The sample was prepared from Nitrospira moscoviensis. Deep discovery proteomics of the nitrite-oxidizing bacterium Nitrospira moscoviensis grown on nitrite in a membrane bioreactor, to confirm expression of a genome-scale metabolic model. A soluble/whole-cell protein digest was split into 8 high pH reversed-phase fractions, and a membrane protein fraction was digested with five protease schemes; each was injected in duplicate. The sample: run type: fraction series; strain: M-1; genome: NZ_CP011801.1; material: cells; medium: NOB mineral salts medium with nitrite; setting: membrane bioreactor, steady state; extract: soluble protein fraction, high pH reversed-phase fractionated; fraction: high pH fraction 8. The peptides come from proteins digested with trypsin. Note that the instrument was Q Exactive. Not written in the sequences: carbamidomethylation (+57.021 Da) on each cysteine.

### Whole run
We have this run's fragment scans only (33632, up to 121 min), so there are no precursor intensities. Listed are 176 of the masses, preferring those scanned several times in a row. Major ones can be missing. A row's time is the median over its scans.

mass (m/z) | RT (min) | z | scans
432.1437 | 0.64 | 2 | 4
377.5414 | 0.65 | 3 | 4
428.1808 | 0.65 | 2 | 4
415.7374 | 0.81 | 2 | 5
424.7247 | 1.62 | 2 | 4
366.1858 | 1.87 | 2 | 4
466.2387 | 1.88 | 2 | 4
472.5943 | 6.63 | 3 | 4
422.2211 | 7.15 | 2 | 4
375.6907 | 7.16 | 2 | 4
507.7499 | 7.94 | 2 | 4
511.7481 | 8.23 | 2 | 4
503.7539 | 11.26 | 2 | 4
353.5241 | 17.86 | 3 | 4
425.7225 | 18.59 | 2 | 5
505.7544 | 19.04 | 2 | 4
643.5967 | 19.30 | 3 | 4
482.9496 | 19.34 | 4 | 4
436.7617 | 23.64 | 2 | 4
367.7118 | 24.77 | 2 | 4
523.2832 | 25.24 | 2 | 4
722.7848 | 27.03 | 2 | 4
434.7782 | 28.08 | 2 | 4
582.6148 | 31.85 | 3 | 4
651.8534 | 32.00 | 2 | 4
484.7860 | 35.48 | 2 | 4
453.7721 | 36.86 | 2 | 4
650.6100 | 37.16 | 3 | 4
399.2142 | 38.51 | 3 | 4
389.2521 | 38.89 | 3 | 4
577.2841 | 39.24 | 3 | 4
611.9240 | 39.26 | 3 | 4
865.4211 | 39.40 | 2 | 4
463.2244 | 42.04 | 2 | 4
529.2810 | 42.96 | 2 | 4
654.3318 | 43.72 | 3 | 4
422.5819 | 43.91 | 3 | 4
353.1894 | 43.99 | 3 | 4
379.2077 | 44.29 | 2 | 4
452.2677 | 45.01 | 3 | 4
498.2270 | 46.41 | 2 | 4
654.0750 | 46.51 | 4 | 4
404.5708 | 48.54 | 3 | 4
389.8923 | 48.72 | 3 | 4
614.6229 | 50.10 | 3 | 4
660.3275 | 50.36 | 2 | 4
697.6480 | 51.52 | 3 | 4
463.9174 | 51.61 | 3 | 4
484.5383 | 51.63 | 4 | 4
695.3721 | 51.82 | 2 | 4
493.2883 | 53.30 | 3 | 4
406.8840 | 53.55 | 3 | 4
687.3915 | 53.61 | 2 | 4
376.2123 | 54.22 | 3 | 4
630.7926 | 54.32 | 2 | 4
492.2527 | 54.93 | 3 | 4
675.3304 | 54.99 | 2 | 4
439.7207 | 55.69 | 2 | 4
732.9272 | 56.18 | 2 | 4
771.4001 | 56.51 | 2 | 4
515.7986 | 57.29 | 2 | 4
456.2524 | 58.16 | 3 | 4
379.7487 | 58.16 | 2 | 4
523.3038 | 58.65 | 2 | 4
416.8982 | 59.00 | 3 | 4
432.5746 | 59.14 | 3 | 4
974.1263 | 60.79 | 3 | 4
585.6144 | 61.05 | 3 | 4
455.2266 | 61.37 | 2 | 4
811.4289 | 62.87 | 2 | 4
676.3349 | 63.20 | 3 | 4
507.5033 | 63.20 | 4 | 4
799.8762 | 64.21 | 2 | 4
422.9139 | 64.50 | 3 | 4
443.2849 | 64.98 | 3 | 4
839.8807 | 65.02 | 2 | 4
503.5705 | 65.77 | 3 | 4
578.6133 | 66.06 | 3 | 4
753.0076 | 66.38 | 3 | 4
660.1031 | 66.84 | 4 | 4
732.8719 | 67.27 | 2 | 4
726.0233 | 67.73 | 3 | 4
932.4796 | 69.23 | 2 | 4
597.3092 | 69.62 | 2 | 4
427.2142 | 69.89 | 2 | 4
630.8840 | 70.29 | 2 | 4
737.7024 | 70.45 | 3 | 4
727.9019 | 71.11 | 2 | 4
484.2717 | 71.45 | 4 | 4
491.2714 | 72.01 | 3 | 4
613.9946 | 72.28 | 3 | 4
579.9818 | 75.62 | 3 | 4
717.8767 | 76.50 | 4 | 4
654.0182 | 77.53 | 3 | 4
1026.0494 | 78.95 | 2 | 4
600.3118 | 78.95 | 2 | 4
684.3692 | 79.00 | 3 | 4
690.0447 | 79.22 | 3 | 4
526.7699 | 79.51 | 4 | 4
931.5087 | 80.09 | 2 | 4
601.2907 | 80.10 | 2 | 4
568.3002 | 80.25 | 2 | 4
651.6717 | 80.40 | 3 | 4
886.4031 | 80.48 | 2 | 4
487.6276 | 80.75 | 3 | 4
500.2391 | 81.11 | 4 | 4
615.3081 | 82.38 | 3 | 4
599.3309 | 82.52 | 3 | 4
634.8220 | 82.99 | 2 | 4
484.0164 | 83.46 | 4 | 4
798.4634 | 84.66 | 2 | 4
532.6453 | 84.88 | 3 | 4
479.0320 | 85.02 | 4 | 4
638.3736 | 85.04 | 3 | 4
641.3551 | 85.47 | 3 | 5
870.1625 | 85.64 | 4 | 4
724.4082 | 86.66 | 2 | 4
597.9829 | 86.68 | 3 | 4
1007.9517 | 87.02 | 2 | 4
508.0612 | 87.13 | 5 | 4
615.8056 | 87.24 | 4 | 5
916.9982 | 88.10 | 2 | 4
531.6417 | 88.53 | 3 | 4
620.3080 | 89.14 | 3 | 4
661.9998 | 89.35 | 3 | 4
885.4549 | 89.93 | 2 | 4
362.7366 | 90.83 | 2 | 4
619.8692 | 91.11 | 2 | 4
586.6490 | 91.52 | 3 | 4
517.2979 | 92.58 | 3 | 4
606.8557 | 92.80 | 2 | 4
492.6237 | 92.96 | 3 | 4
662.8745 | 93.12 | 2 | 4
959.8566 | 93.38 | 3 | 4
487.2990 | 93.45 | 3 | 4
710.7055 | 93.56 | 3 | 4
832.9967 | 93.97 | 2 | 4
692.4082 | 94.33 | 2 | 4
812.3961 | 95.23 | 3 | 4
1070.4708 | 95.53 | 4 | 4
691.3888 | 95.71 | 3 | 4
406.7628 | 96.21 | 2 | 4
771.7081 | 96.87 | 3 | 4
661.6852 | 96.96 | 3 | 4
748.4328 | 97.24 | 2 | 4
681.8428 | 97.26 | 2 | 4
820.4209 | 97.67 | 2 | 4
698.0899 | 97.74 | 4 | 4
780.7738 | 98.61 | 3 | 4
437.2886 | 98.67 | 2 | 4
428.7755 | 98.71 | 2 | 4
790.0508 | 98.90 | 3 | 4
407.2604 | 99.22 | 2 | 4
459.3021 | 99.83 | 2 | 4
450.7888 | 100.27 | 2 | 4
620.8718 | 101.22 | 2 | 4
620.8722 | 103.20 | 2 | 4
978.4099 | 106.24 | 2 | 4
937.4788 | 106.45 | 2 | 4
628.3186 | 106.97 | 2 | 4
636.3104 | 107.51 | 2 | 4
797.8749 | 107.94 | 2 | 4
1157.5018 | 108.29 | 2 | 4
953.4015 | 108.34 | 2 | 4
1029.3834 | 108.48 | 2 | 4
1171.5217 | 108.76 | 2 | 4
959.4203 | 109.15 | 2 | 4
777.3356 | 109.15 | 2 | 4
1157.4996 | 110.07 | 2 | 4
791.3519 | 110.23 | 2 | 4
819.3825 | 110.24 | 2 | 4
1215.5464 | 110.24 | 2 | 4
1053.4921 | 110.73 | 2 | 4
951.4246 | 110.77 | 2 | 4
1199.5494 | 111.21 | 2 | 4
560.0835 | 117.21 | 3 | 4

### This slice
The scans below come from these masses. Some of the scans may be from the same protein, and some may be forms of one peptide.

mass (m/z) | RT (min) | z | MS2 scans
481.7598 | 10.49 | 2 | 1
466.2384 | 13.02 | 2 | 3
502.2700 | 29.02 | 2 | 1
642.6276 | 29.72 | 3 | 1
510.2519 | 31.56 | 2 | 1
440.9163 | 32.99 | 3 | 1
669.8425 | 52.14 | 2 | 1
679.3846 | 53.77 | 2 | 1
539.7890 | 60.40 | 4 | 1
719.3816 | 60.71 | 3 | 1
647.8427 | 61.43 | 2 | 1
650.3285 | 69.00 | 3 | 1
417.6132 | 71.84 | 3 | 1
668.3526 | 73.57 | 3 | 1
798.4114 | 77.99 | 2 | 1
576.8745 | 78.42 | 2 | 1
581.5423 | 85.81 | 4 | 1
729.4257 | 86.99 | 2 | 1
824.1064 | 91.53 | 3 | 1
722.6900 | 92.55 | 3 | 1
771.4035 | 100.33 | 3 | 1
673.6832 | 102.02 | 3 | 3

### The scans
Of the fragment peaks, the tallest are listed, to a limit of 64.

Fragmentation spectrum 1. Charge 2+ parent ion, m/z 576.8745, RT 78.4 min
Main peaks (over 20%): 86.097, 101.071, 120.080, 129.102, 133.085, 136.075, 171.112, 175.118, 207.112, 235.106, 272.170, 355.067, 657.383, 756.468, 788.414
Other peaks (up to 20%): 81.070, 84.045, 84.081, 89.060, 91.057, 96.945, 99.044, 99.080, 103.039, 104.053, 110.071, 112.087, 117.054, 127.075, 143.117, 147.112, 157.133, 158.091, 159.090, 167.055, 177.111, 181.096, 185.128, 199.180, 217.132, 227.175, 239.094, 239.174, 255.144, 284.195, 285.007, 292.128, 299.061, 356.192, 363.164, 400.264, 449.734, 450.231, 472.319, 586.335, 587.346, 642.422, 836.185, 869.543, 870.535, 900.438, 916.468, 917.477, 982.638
Best candidate: VALLNGLAIIR
Reliability: near certain
Protein: Endoribonuclease L-PSP/chorismate mutase-like domain-containing protein (NITMOv2_2482, A0A0K2GD66)
Fragment ions: y1 175.118 | y4 472.319 | y6 642.422 | y7 756.468 | y8 869.543 | y9 982.638 | b2 171.112 | b3 284.195 | y1-NH3 158.091 | a2 143.117 | int(NGLA) 356.192 | immonium L/I 86.097 | immonium R-NH3 112.087

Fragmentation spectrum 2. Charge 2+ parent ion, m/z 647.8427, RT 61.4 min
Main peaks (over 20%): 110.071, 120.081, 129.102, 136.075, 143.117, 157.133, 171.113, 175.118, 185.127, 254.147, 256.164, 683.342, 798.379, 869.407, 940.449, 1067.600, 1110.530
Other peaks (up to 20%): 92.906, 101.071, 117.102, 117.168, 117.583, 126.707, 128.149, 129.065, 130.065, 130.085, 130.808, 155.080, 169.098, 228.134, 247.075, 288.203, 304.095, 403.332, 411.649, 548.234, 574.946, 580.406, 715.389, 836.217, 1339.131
Best candidate: ALAVAADYMITR
Reliability: near certain
Protein: Octaprenyl-diphosphate synthase (ispB, A0A0K2GGN4)
Fragment ions: y1 175.118 | y5 683.342 | y6 798.379 | y7 869.407 | y8 940.449 | b2 185.127 | b3 256.164 | a2 157.133 | int(AV-CO) 143.117 | int(AV) 171.113 | immonium Y 136.075

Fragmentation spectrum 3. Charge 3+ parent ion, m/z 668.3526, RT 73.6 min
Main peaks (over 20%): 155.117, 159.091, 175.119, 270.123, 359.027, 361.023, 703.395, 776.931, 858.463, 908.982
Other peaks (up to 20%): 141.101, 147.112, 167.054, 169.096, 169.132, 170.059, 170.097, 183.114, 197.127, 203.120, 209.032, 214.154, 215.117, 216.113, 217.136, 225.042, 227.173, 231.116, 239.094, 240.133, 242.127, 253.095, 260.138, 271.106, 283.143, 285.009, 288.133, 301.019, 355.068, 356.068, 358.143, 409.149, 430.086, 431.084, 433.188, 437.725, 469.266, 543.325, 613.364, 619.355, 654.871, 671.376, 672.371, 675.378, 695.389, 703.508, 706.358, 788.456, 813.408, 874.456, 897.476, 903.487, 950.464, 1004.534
Best candidate: WTYFPAALRPEQPLASR
Reliability: near certain
Protein: Lipoprotein (NITMOv2_0999, A0A0K2G8Z2)
Fragment ions: y1 175.119 | y5 543.325 | y6 671.376 | y8 897.476 | y11^2+ 619.355 | y12^2+ 654.871 | y13^2+ 703.395 | y14^2+ 776.931 | y15^2+ 858.463 | y16^2+ 908.982 | b2 288.133 | b8 950.464 | b2-H2O 270.123 | b3-H2O 433.188 | a2 260.138 | int(PA-CO) 141.101 | int(PA) 169.096 | int(PAA) 240.133 | immonium W 159.091

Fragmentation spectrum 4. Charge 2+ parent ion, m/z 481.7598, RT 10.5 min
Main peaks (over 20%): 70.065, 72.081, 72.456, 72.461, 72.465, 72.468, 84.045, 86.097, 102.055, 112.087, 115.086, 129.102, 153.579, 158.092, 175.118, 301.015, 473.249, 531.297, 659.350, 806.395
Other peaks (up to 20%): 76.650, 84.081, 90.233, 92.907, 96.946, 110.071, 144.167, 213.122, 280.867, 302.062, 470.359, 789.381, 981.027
Best candidate: RFQVQER
Reliability: very likely
Protein: GTP cyclohydrolase 1 (folE, A0A0K2GHX1)
Fragment ions: y1 175.118 | b4 531.297 | b5 659.350 | y1-NH3 158.092 | y6-NH3 789.381 | precursor-NH3^2+ 473.249 | immonium V 72.081 | immonium E-H2O 84.045 | immonium E 102.055 | immonium R-NH3 112.087

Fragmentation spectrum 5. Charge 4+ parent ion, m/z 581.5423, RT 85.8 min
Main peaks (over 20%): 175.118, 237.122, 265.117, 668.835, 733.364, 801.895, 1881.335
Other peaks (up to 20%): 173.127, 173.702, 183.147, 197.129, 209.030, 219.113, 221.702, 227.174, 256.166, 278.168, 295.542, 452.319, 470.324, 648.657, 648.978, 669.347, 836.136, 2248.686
Best candidate: TYIAAAQHELELFEDSTARR picked at isotope +2
Reliability: very likely
Protein: Octaprenyl-diphosphate synthase (ispB, A0A0K2GGN4)
Fragment ions: y1 175.118 | y12^2+ 733.364 | y13^2+ 801.895 | y17^3+ 648.657 | b2 265.117 | a2 237.122 | int(IAA) 256.166

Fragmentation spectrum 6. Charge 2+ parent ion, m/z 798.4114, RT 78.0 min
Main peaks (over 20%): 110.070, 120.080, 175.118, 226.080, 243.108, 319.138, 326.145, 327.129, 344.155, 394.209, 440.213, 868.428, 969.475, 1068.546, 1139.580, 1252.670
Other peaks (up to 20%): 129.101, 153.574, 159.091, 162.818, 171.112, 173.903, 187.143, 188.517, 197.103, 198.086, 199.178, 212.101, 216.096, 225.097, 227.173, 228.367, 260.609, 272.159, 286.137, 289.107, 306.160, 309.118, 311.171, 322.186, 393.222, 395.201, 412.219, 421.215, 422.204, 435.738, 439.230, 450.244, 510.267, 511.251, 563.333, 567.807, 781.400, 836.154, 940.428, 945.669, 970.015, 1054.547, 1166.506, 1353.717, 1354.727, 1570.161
Best candidate: QNTIAVTSSMLGAFR
Reliability: near certain
Protein: GTP cyclohydrolase 1 (folE, A0A0K2GHX1)
Fragment ions: y1 175.118 | y2 322.186 | y3 393.222 | y4 450.244 | y5 563.333 | y7 781.400 | y8 868.428 | y9 969.475 | y10 1068.546 | y11 1139.580 | y12 1252.670 | y13 1353.717 | b2 243.108 | b3 344.155 | b2-H2O 225.097 | b2-NH3 226.080 | b3-H2O 326.145 | b3-NH3 327.129 | b4-H2O 439.230 | b4-NH3 440.213 | b5-H2O 510.267 | b5-NH3 511.251 | int(AV) 171.112 | int(NT-H2O) 198.086 | int(NT) 216.096 | int(AVT) 272.159 | immonium F 120.080 | y13 13C 1354.727

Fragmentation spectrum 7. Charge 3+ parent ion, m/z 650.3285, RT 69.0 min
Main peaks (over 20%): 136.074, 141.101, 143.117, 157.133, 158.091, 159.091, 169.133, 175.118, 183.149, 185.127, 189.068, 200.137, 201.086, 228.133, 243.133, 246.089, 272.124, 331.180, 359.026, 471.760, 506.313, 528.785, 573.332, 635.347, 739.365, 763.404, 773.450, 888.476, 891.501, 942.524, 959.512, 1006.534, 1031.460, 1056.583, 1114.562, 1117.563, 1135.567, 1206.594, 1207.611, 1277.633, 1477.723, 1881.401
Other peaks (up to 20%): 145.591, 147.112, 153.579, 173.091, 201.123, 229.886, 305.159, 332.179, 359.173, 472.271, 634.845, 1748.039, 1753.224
Best candidate: MGGIIAEAAEDKQEALFR
Reliability: near certain
Protein: Octaprenyl-diphosphate synthase (ispB, A0A0K2GGN4)
Fragment ions: y1 175.118 | y5 635.347 | y6 763.404 | y7 891.501 | y8 1006.534 | y9 1135.567 | y10 1206.594 | y11 1277.633 | y13 1477.723 | y13^2+ 739.365 | b2 189.068 | b3 246.089 | b4 359.173 | y1-NH3 158.091 | y2-NH3 305.159 | y9-H2O 1117.563 | a4 331.180 | int(GGI) 228.133 | int(AEA) 272.124

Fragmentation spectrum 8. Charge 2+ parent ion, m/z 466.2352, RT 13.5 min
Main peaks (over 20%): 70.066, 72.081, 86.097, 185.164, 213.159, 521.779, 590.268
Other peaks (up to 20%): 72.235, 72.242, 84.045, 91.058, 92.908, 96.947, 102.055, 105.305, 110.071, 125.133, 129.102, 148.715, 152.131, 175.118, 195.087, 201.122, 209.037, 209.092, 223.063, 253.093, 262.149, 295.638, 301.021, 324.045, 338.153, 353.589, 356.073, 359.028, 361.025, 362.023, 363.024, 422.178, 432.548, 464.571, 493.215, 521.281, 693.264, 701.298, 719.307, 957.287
Best candidate: VIEPASCR
Reliability: near certain
Protein: Lipoprotein (NITMOv2_0999, A0A0K2G8Z2)
Fragment ions: y1 175.118 | y3 422.178 | y4 493.215 | y5 590.268 | y5^2+ 295.638 | y6 719.307 | b2 213.159 | y6-H2O 701.298 | a2 185.164 | immonium P 70.066 | immonium V 72.081 | immonium E-H2O 84.045 | immonium L/I 86.097 | immonium E 102.055

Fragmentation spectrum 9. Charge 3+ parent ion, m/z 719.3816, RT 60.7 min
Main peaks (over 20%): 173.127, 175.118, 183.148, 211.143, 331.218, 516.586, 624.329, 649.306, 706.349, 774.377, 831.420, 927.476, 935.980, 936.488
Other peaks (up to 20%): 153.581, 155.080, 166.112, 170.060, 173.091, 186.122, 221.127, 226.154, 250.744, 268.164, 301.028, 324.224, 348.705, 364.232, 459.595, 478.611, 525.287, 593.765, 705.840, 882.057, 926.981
Best candidate: ATLPLLHLLQHCSEPDRR
Reliability: very likely
Protein: Octaprenyl-diphosphate synthase (ispB, A0A0K2GGN4)
Fragment ions: y1 175.118 | y2 331.218 | y2^2+ 166.112 | y10^2+ 649.306 | y11^2+ 705.840 | y12^2+ 774.377 | y15^2+ 935.980 | b2 173.091 | y4-H2O 525.287 | y15-H2O^2+ 926.981 | y15-NH3^2+ 927.476 | b2-H2O 155.080 | b3-H2O 268.164 | int(LP-CO) 183.148 | int(LP) 211.143 | int(LPL) 324.224 | int(LLH) 364.232 | y15^2+ 13C 936.488

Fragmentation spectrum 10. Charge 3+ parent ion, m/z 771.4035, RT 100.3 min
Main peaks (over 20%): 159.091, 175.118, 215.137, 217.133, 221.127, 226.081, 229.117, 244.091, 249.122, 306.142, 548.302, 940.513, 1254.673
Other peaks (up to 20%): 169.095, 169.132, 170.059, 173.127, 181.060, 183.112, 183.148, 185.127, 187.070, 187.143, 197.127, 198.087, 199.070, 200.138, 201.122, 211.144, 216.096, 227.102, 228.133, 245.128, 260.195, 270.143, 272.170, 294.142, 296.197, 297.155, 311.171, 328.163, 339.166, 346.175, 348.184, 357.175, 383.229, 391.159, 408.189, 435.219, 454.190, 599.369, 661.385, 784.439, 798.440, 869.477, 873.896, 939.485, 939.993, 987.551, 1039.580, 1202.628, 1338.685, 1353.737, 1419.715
Best candidate: ENLDSSVTLVNTVAAHILSSGGK
Reliability: near certain
Protein: Octaprenyl-diphosphate synthase (ispB, A0A0K2GGN4)
Fragment ions: y4 348.184 | y5 435.219 | y6 548.302 | y7 661.385 | y8 798.440 | y9 869.477 | y10 940.513 | y11 1039.580 | y13 1254.673 | y14 1353.737 | y16^2+ 784.439 | b2 244.091 | b3 357.175 | b18^2+ 939.485 | b2-H2O 226.081 | b3-H2O 339.166 | b4-H2O 454.190 | a2 216.096 | b18^2+ 13C 939.993

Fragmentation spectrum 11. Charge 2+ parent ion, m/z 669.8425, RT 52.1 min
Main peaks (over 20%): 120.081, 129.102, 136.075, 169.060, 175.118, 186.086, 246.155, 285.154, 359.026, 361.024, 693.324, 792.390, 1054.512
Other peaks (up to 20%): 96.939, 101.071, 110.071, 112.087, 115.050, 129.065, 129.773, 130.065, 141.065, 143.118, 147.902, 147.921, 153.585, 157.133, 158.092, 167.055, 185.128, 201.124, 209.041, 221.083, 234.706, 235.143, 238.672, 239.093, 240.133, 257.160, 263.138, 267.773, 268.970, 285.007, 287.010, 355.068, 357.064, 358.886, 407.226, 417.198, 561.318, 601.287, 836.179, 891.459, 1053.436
Best candidate: GQVYVVGQFDAR
Reliability: near certain
Protein: Lipoprotein (NITMOv2_0999, A0A0K2G8Z2)
Fragment ions: y1 175.118 | y2 246.155 | y6 693.324 | y7 792.390 | y8 891.459 | y9 1054.512 | b2 186.086 | b3 285.154 | b2-NH3 169.060 | a2 158.092 | a3 257.160 | int(VY-CO) 235.143 | int(VY) 263.138 | immonium Q 101.071 | immonium R-NH3 112.087 | immonium F 120.081 | immonium Y 136.075

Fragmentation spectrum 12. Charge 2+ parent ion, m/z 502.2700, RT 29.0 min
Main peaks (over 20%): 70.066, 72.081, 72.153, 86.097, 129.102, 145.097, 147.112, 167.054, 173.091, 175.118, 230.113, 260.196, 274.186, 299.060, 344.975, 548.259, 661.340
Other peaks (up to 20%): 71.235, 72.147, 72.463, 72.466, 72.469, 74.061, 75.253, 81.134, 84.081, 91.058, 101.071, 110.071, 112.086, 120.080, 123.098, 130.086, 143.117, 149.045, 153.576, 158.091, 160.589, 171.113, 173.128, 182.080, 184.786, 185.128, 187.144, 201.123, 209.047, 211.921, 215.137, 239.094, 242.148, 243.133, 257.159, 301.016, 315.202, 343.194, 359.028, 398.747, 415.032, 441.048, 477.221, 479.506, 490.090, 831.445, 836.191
Best candidate: TAGLIAAACR
Reliability: near certain
Protein: Octaprenyl-diphosphate synthase (ispB, A0A0K2GGN4)
Fragment ions: y1 175.118 | y4 477.221 | y5 548.259 | y6 661.340 | y8 831.445 | b2 173.091 | b3 230.113 | b4 343.194 | y1-NH3 158.091 | a1 74.061 | a2 145.097 | a4 315.202 | int(AGL) 242.148 | immonium L/I 86.097 | immonium R-NH3 112.086

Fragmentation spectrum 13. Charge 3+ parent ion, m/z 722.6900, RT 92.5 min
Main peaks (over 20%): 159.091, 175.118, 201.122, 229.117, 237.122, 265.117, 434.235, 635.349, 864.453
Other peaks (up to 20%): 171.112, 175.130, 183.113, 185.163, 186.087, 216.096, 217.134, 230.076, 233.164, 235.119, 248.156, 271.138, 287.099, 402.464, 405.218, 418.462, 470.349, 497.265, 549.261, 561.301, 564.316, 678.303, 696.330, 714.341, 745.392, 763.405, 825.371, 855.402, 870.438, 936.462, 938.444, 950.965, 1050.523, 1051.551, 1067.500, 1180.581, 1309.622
Best candidate: TYIAAAQHELELFEDSTAR picked at isotope +1
Reliability: near certain
Protein: Octaprenyl-diphosphate synthase (ispB, A0A0K2GGN4)
Fragment ions: y1 175.118 | y4 434.235 | y5 549.261 | y6 678.303 | y7 825.371 | y9 1067.500 | y10 1180.581 | y11 1309.622 | y17^2+ 950.965 | b2 265.117 | a2 237.122 | int(AAQ) 271.138

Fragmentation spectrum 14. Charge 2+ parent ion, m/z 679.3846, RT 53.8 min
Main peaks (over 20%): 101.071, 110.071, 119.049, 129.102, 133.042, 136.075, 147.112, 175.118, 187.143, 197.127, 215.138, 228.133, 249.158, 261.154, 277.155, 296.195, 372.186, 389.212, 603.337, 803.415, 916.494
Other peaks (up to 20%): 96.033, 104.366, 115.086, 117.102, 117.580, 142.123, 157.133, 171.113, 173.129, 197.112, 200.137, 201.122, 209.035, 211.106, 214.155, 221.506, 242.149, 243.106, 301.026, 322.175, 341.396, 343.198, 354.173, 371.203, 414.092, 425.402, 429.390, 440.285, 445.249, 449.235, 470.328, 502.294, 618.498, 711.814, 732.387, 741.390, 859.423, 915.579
Best candidate: LTVQIAETLQNK
Reliability: near certain
Protein: GTP cyclohydrolase 1 (folE, A0A0K2GHX1)
Fragment ions: y1 147.112 | y2 261.154 | y3 389.212 | y4 502.294 | y5 603.337 | y6 732.387 | y7 803.415 | y8 916.494 | b2 215.138 | y1-H2O 129.102 | y3-H2O 371.203 | y3-NH3 372.186 | b2-H2O 197.127 | b3-H2O 296.195 | a2 187.143 | int(TLQ) 343.198 | immonium Q 101.071

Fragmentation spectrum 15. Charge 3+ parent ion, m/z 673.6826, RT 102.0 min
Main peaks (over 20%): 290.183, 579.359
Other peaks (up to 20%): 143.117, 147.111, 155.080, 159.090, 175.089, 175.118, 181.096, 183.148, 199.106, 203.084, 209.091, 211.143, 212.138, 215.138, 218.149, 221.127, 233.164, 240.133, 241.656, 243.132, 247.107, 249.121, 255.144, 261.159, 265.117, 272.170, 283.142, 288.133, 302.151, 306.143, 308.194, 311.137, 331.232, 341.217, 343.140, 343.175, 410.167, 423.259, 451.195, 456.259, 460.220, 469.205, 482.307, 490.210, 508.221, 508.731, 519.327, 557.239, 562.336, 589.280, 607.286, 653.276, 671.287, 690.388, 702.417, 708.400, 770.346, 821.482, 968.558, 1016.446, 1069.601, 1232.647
Best candidate: no confident match

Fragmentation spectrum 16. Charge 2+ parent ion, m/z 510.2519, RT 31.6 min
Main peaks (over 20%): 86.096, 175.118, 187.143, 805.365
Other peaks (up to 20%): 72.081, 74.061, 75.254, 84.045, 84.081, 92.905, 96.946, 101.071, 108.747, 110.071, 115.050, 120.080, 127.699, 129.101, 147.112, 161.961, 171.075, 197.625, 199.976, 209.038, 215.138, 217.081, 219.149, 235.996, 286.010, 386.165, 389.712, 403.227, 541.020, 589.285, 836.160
Best candidate: TLSEADLDR
Reliability: near certain
Protein: Octaprenyl-diphosphate synthase (ispB, A0A0K2GGN4)
Fragment ions: y1 175.118 | y3 403.227 | y5 589.285 | y7 805.365 | b2 215.138 | a1 74.061 | a2 187.143 | int(SE) 217.081 | immonium E-H2O 84.045 | immonium L/I 86.096

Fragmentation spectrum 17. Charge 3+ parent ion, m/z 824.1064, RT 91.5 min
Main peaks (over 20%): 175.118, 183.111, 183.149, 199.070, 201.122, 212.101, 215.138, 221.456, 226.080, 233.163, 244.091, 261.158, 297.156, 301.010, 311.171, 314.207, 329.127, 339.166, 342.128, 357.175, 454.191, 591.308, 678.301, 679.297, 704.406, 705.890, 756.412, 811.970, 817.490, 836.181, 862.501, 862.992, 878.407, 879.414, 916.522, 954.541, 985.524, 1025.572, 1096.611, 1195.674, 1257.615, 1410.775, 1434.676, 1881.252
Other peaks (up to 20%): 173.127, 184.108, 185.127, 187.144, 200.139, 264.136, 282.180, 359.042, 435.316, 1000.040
Best candidate: ENLDSSVTLVNTVAAHILSSGGKR picked at isotope +2
Reliability: near certain
Protein: Octaprenyl-diphosphate synthase (ispB, A0A0K2GGN4)
Fragment ions: y1 175.118 | y6 591.308 | y7 704.406 | y8 817.490 | y9 954.541 | y10 1025.572 | y11 1096.611 | y12 1195.674 | y14 1410.775 | y14^2+ 705.890 | y16^2+ 811.970 | y17^2+ 862.501 | b2 244.091 | b3 357.175 | b2-H2O 226.080 | b3-H2O 339.166 | b4-H2O 454.191 | int(VT-CO) 173.127 | int(VT-H2O) 183.111 | int(TL-CO) 187.144 | int(VT) 201.122 | int(TL) 215.138 | int(VTL) 314.207

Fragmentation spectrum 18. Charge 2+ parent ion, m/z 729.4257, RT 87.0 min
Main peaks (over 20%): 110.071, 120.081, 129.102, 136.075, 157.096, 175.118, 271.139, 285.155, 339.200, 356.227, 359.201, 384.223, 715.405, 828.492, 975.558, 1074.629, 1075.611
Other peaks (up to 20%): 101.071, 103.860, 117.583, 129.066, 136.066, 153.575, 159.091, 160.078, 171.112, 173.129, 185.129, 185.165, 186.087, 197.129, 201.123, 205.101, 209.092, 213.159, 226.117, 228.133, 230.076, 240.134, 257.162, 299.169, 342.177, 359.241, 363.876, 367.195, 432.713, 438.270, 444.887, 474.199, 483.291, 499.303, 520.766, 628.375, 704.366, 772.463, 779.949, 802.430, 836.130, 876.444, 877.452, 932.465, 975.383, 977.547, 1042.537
Best candidate: VGNLVFLSGVLPSR
Reliability: near certain
Protein: Endoribonuclease L-PSP/chorismate mutase-like domain-containing protein (NITMOv2_2482, A0A0K2GD66)
Fragment ions: y1 175.118 | y3 359.201 | y6 628.375 | y7 715.405 | y8 828.492 | y9 975.558 | y10 1074.629 | b2 157.096 | b3 271.139 | b4 384.223 | b5 483.291 | y3-NH3 342.177 | b4-NH3 367.195 | a2 129.102 | a4 356.227 | int(LS-CO) 173.129 | int(LV-CO) 185.165 | int(LS) 201.123 | int(LV) 213.159 | int(NL) 228.133 | int(GNL) 285.155 | immonium F 120.081

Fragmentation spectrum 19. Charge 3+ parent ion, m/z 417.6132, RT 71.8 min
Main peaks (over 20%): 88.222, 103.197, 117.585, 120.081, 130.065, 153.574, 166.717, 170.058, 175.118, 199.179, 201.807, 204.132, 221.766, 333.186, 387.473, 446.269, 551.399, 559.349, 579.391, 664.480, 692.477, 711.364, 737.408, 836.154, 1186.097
Best candidate: VRPLLLLLSAR
Reliability: near certain
Protein: Octaprenyl-diphosphate synthase (ispB, A0A0K2GGN4)
Fragment ions: y1 175.118 | y3 333.186 | y4 446.269 | y5 559.349 | b5 579.391 | b6 692.477 | b2-NH3^2+ 120.081 | a5 551.399 | a6 664.480

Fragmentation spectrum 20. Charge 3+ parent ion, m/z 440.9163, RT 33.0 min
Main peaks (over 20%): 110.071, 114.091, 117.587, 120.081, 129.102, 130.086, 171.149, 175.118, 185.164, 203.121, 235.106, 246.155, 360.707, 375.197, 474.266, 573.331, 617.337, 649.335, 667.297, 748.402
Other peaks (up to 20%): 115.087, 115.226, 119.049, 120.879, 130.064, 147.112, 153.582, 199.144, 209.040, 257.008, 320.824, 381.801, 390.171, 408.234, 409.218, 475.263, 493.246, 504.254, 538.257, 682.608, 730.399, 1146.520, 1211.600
Best candidate: LNAHGVGVVVEAR
Reliability: near certain
Protein: GTP cyclohydrolase 1 (folE, A0A0K2GHX1)
Fragment ions: y1 175.118 | y2 246.155 | y3 375.197 | y4 474.266 | y5 573.331 | b5 493.246 | b7 649.335 | b8 748.402 | b8-H2O 730.399 | int(VV-CO) 171.149 | int(VV) 199.144 | immonium H 110.071

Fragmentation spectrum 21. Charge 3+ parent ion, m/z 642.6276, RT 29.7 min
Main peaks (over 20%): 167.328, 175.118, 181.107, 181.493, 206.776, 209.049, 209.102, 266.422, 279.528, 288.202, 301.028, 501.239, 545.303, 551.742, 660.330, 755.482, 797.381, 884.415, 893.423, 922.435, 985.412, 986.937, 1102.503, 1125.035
Best candidate: HAGTGEATVSMSHDAGELR
Reliability: very likely
Protein: Nitrogen regulation protein B (NITMOv2_3261, A0A0K2GFC7)
Fragment ions: y1 175.118 | y2 288.202 | y5 545.303 | y6 660.330 | y7 797.381 | y8 884.415 | b2 209.102 | a2 181.107

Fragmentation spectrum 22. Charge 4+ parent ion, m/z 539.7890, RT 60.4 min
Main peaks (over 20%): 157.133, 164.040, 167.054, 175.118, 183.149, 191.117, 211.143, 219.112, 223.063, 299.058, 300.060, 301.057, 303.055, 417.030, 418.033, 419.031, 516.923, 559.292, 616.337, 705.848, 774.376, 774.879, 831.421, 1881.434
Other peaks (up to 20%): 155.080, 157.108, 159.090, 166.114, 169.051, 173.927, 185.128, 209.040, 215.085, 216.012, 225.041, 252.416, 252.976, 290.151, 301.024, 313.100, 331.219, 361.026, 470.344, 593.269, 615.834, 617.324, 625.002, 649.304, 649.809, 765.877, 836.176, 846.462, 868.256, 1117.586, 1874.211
Same neutral mass as scan 9, in a different charge state and at about the same time. The peaks in common include scan 9's y1, y2, y2^2+, y10^2+, y11^2+ and y12^2+.
Best candidate: ATLPLLHLLQHCSEPDRR
Reliability: very likely
Protein: Octaprenyl-diphosphate synthase (ispB, A0A0K2GGN4)
Fragment ions: y1 175.118 | y2 331.219 | y2^2+ 166.114 | y10^2+ 649.304 | y11^2+ 705.848 | y12^2+ 774.376 | y1-H2O 157.108 | b2-H2O 155.080 | y12^2+ 13C 774.879

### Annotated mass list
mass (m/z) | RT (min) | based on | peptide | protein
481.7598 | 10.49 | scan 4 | RFQVQER | folE
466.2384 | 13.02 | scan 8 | VIEPASCR | Lipoprotein (A0A0K2G8Z2)
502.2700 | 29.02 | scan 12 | TAGLIAAACR | ispB
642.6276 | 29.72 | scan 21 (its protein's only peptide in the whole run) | HAGTGEATVSMSHDAGELR | Nitrogen regulation protein B (A0A0K2GFC7) (rests on one peptide)
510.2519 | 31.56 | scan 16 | TLSEADLDR | ispB
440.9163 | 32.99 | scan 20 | LNAHGVGVVVEAR | folE
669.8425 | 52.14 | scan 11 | GQVYVVGQFDAR | Lipoprotein (A0A0K2G8Z2)
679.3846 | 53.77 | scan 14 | LTVQIAETLQNK | folE
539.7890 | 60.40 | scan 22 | ATLPLLHLLQHCSEPDRR | ispB
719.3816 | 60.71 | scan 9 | ATLPLLHLLQHCSEPDRR | ispB
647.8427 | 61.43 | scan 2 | ALAVAADYMITR | ispB
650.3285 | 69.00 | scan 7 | MGGIIAEAAEDKQEALFR | ispB
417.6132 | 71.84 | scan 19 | VRPLLLLLSAR | ispB
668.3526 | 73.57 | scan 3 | WTYFPAALRPEQPLASR | Lipoprotein (A0A0K2G8Z2)
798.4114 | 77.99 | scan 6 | QNTIAVTSSMLGAFR | folE
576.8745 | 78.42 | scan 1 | VALLNGLAIIR | Endoribonuclease L-PSP/chorismate mutase-like domain-containing protein (A0A0K2GD66)
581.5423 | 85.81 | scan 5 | TYIAAAQHELELFEDSTARR picked at isotope +2 | ispB
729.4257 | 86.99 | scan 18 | VGNLVFLSGVLPSR | Endoribonuclease L-PSP/chorismate mutase-like domain-containing protein (A0A0K2GD66)
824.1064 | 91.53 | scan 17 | ENLDSSVTLVNTVAAHILSSGGKR picked at isotope +2 | ispB
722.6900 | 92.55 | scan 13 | TYIAAAQHELELFEDSTAR picked at isotope +1 | ispB
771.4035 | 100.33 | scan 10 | ENLDSSVTLVNTVAAHILSSGGK | ispB
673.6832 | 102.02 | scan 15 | not assigned | -

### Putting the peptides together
- Scans 1 and 18: 2 peptides of Endoribonuclease L-PSP/chorismate mutase-like domain-containing protein (NITMOv2_2482, A0A0K2GD66). These scans cover residues 30-43 and 68-78 of its 153 residues.
- Scans 2, 5, 7, 9, 10, 12, 13, 16, 17, 19 and 22: 10 peptides of Octaprenyl-diphosphate synthase (ispB, A0A0K2GGN4). These scans cover residues 33-67, 181-208, 246-263, 273-281 and 301-332 of its 334 residues.
- Scans 3, 8 and 11: 3 peptides of Lipoprotein (NITMOv2_0999, A0A0K2G8Z2). These scans cover residues 89-108 and 135-151 of its 151 residues.
- Scans 4, 6, 14 and 20: 4 peptides of GTP cyclohydrolase 1 (folE, A0A0K2GHX1). These scans cover residues 137-168 and 180-194 of its 216 residues.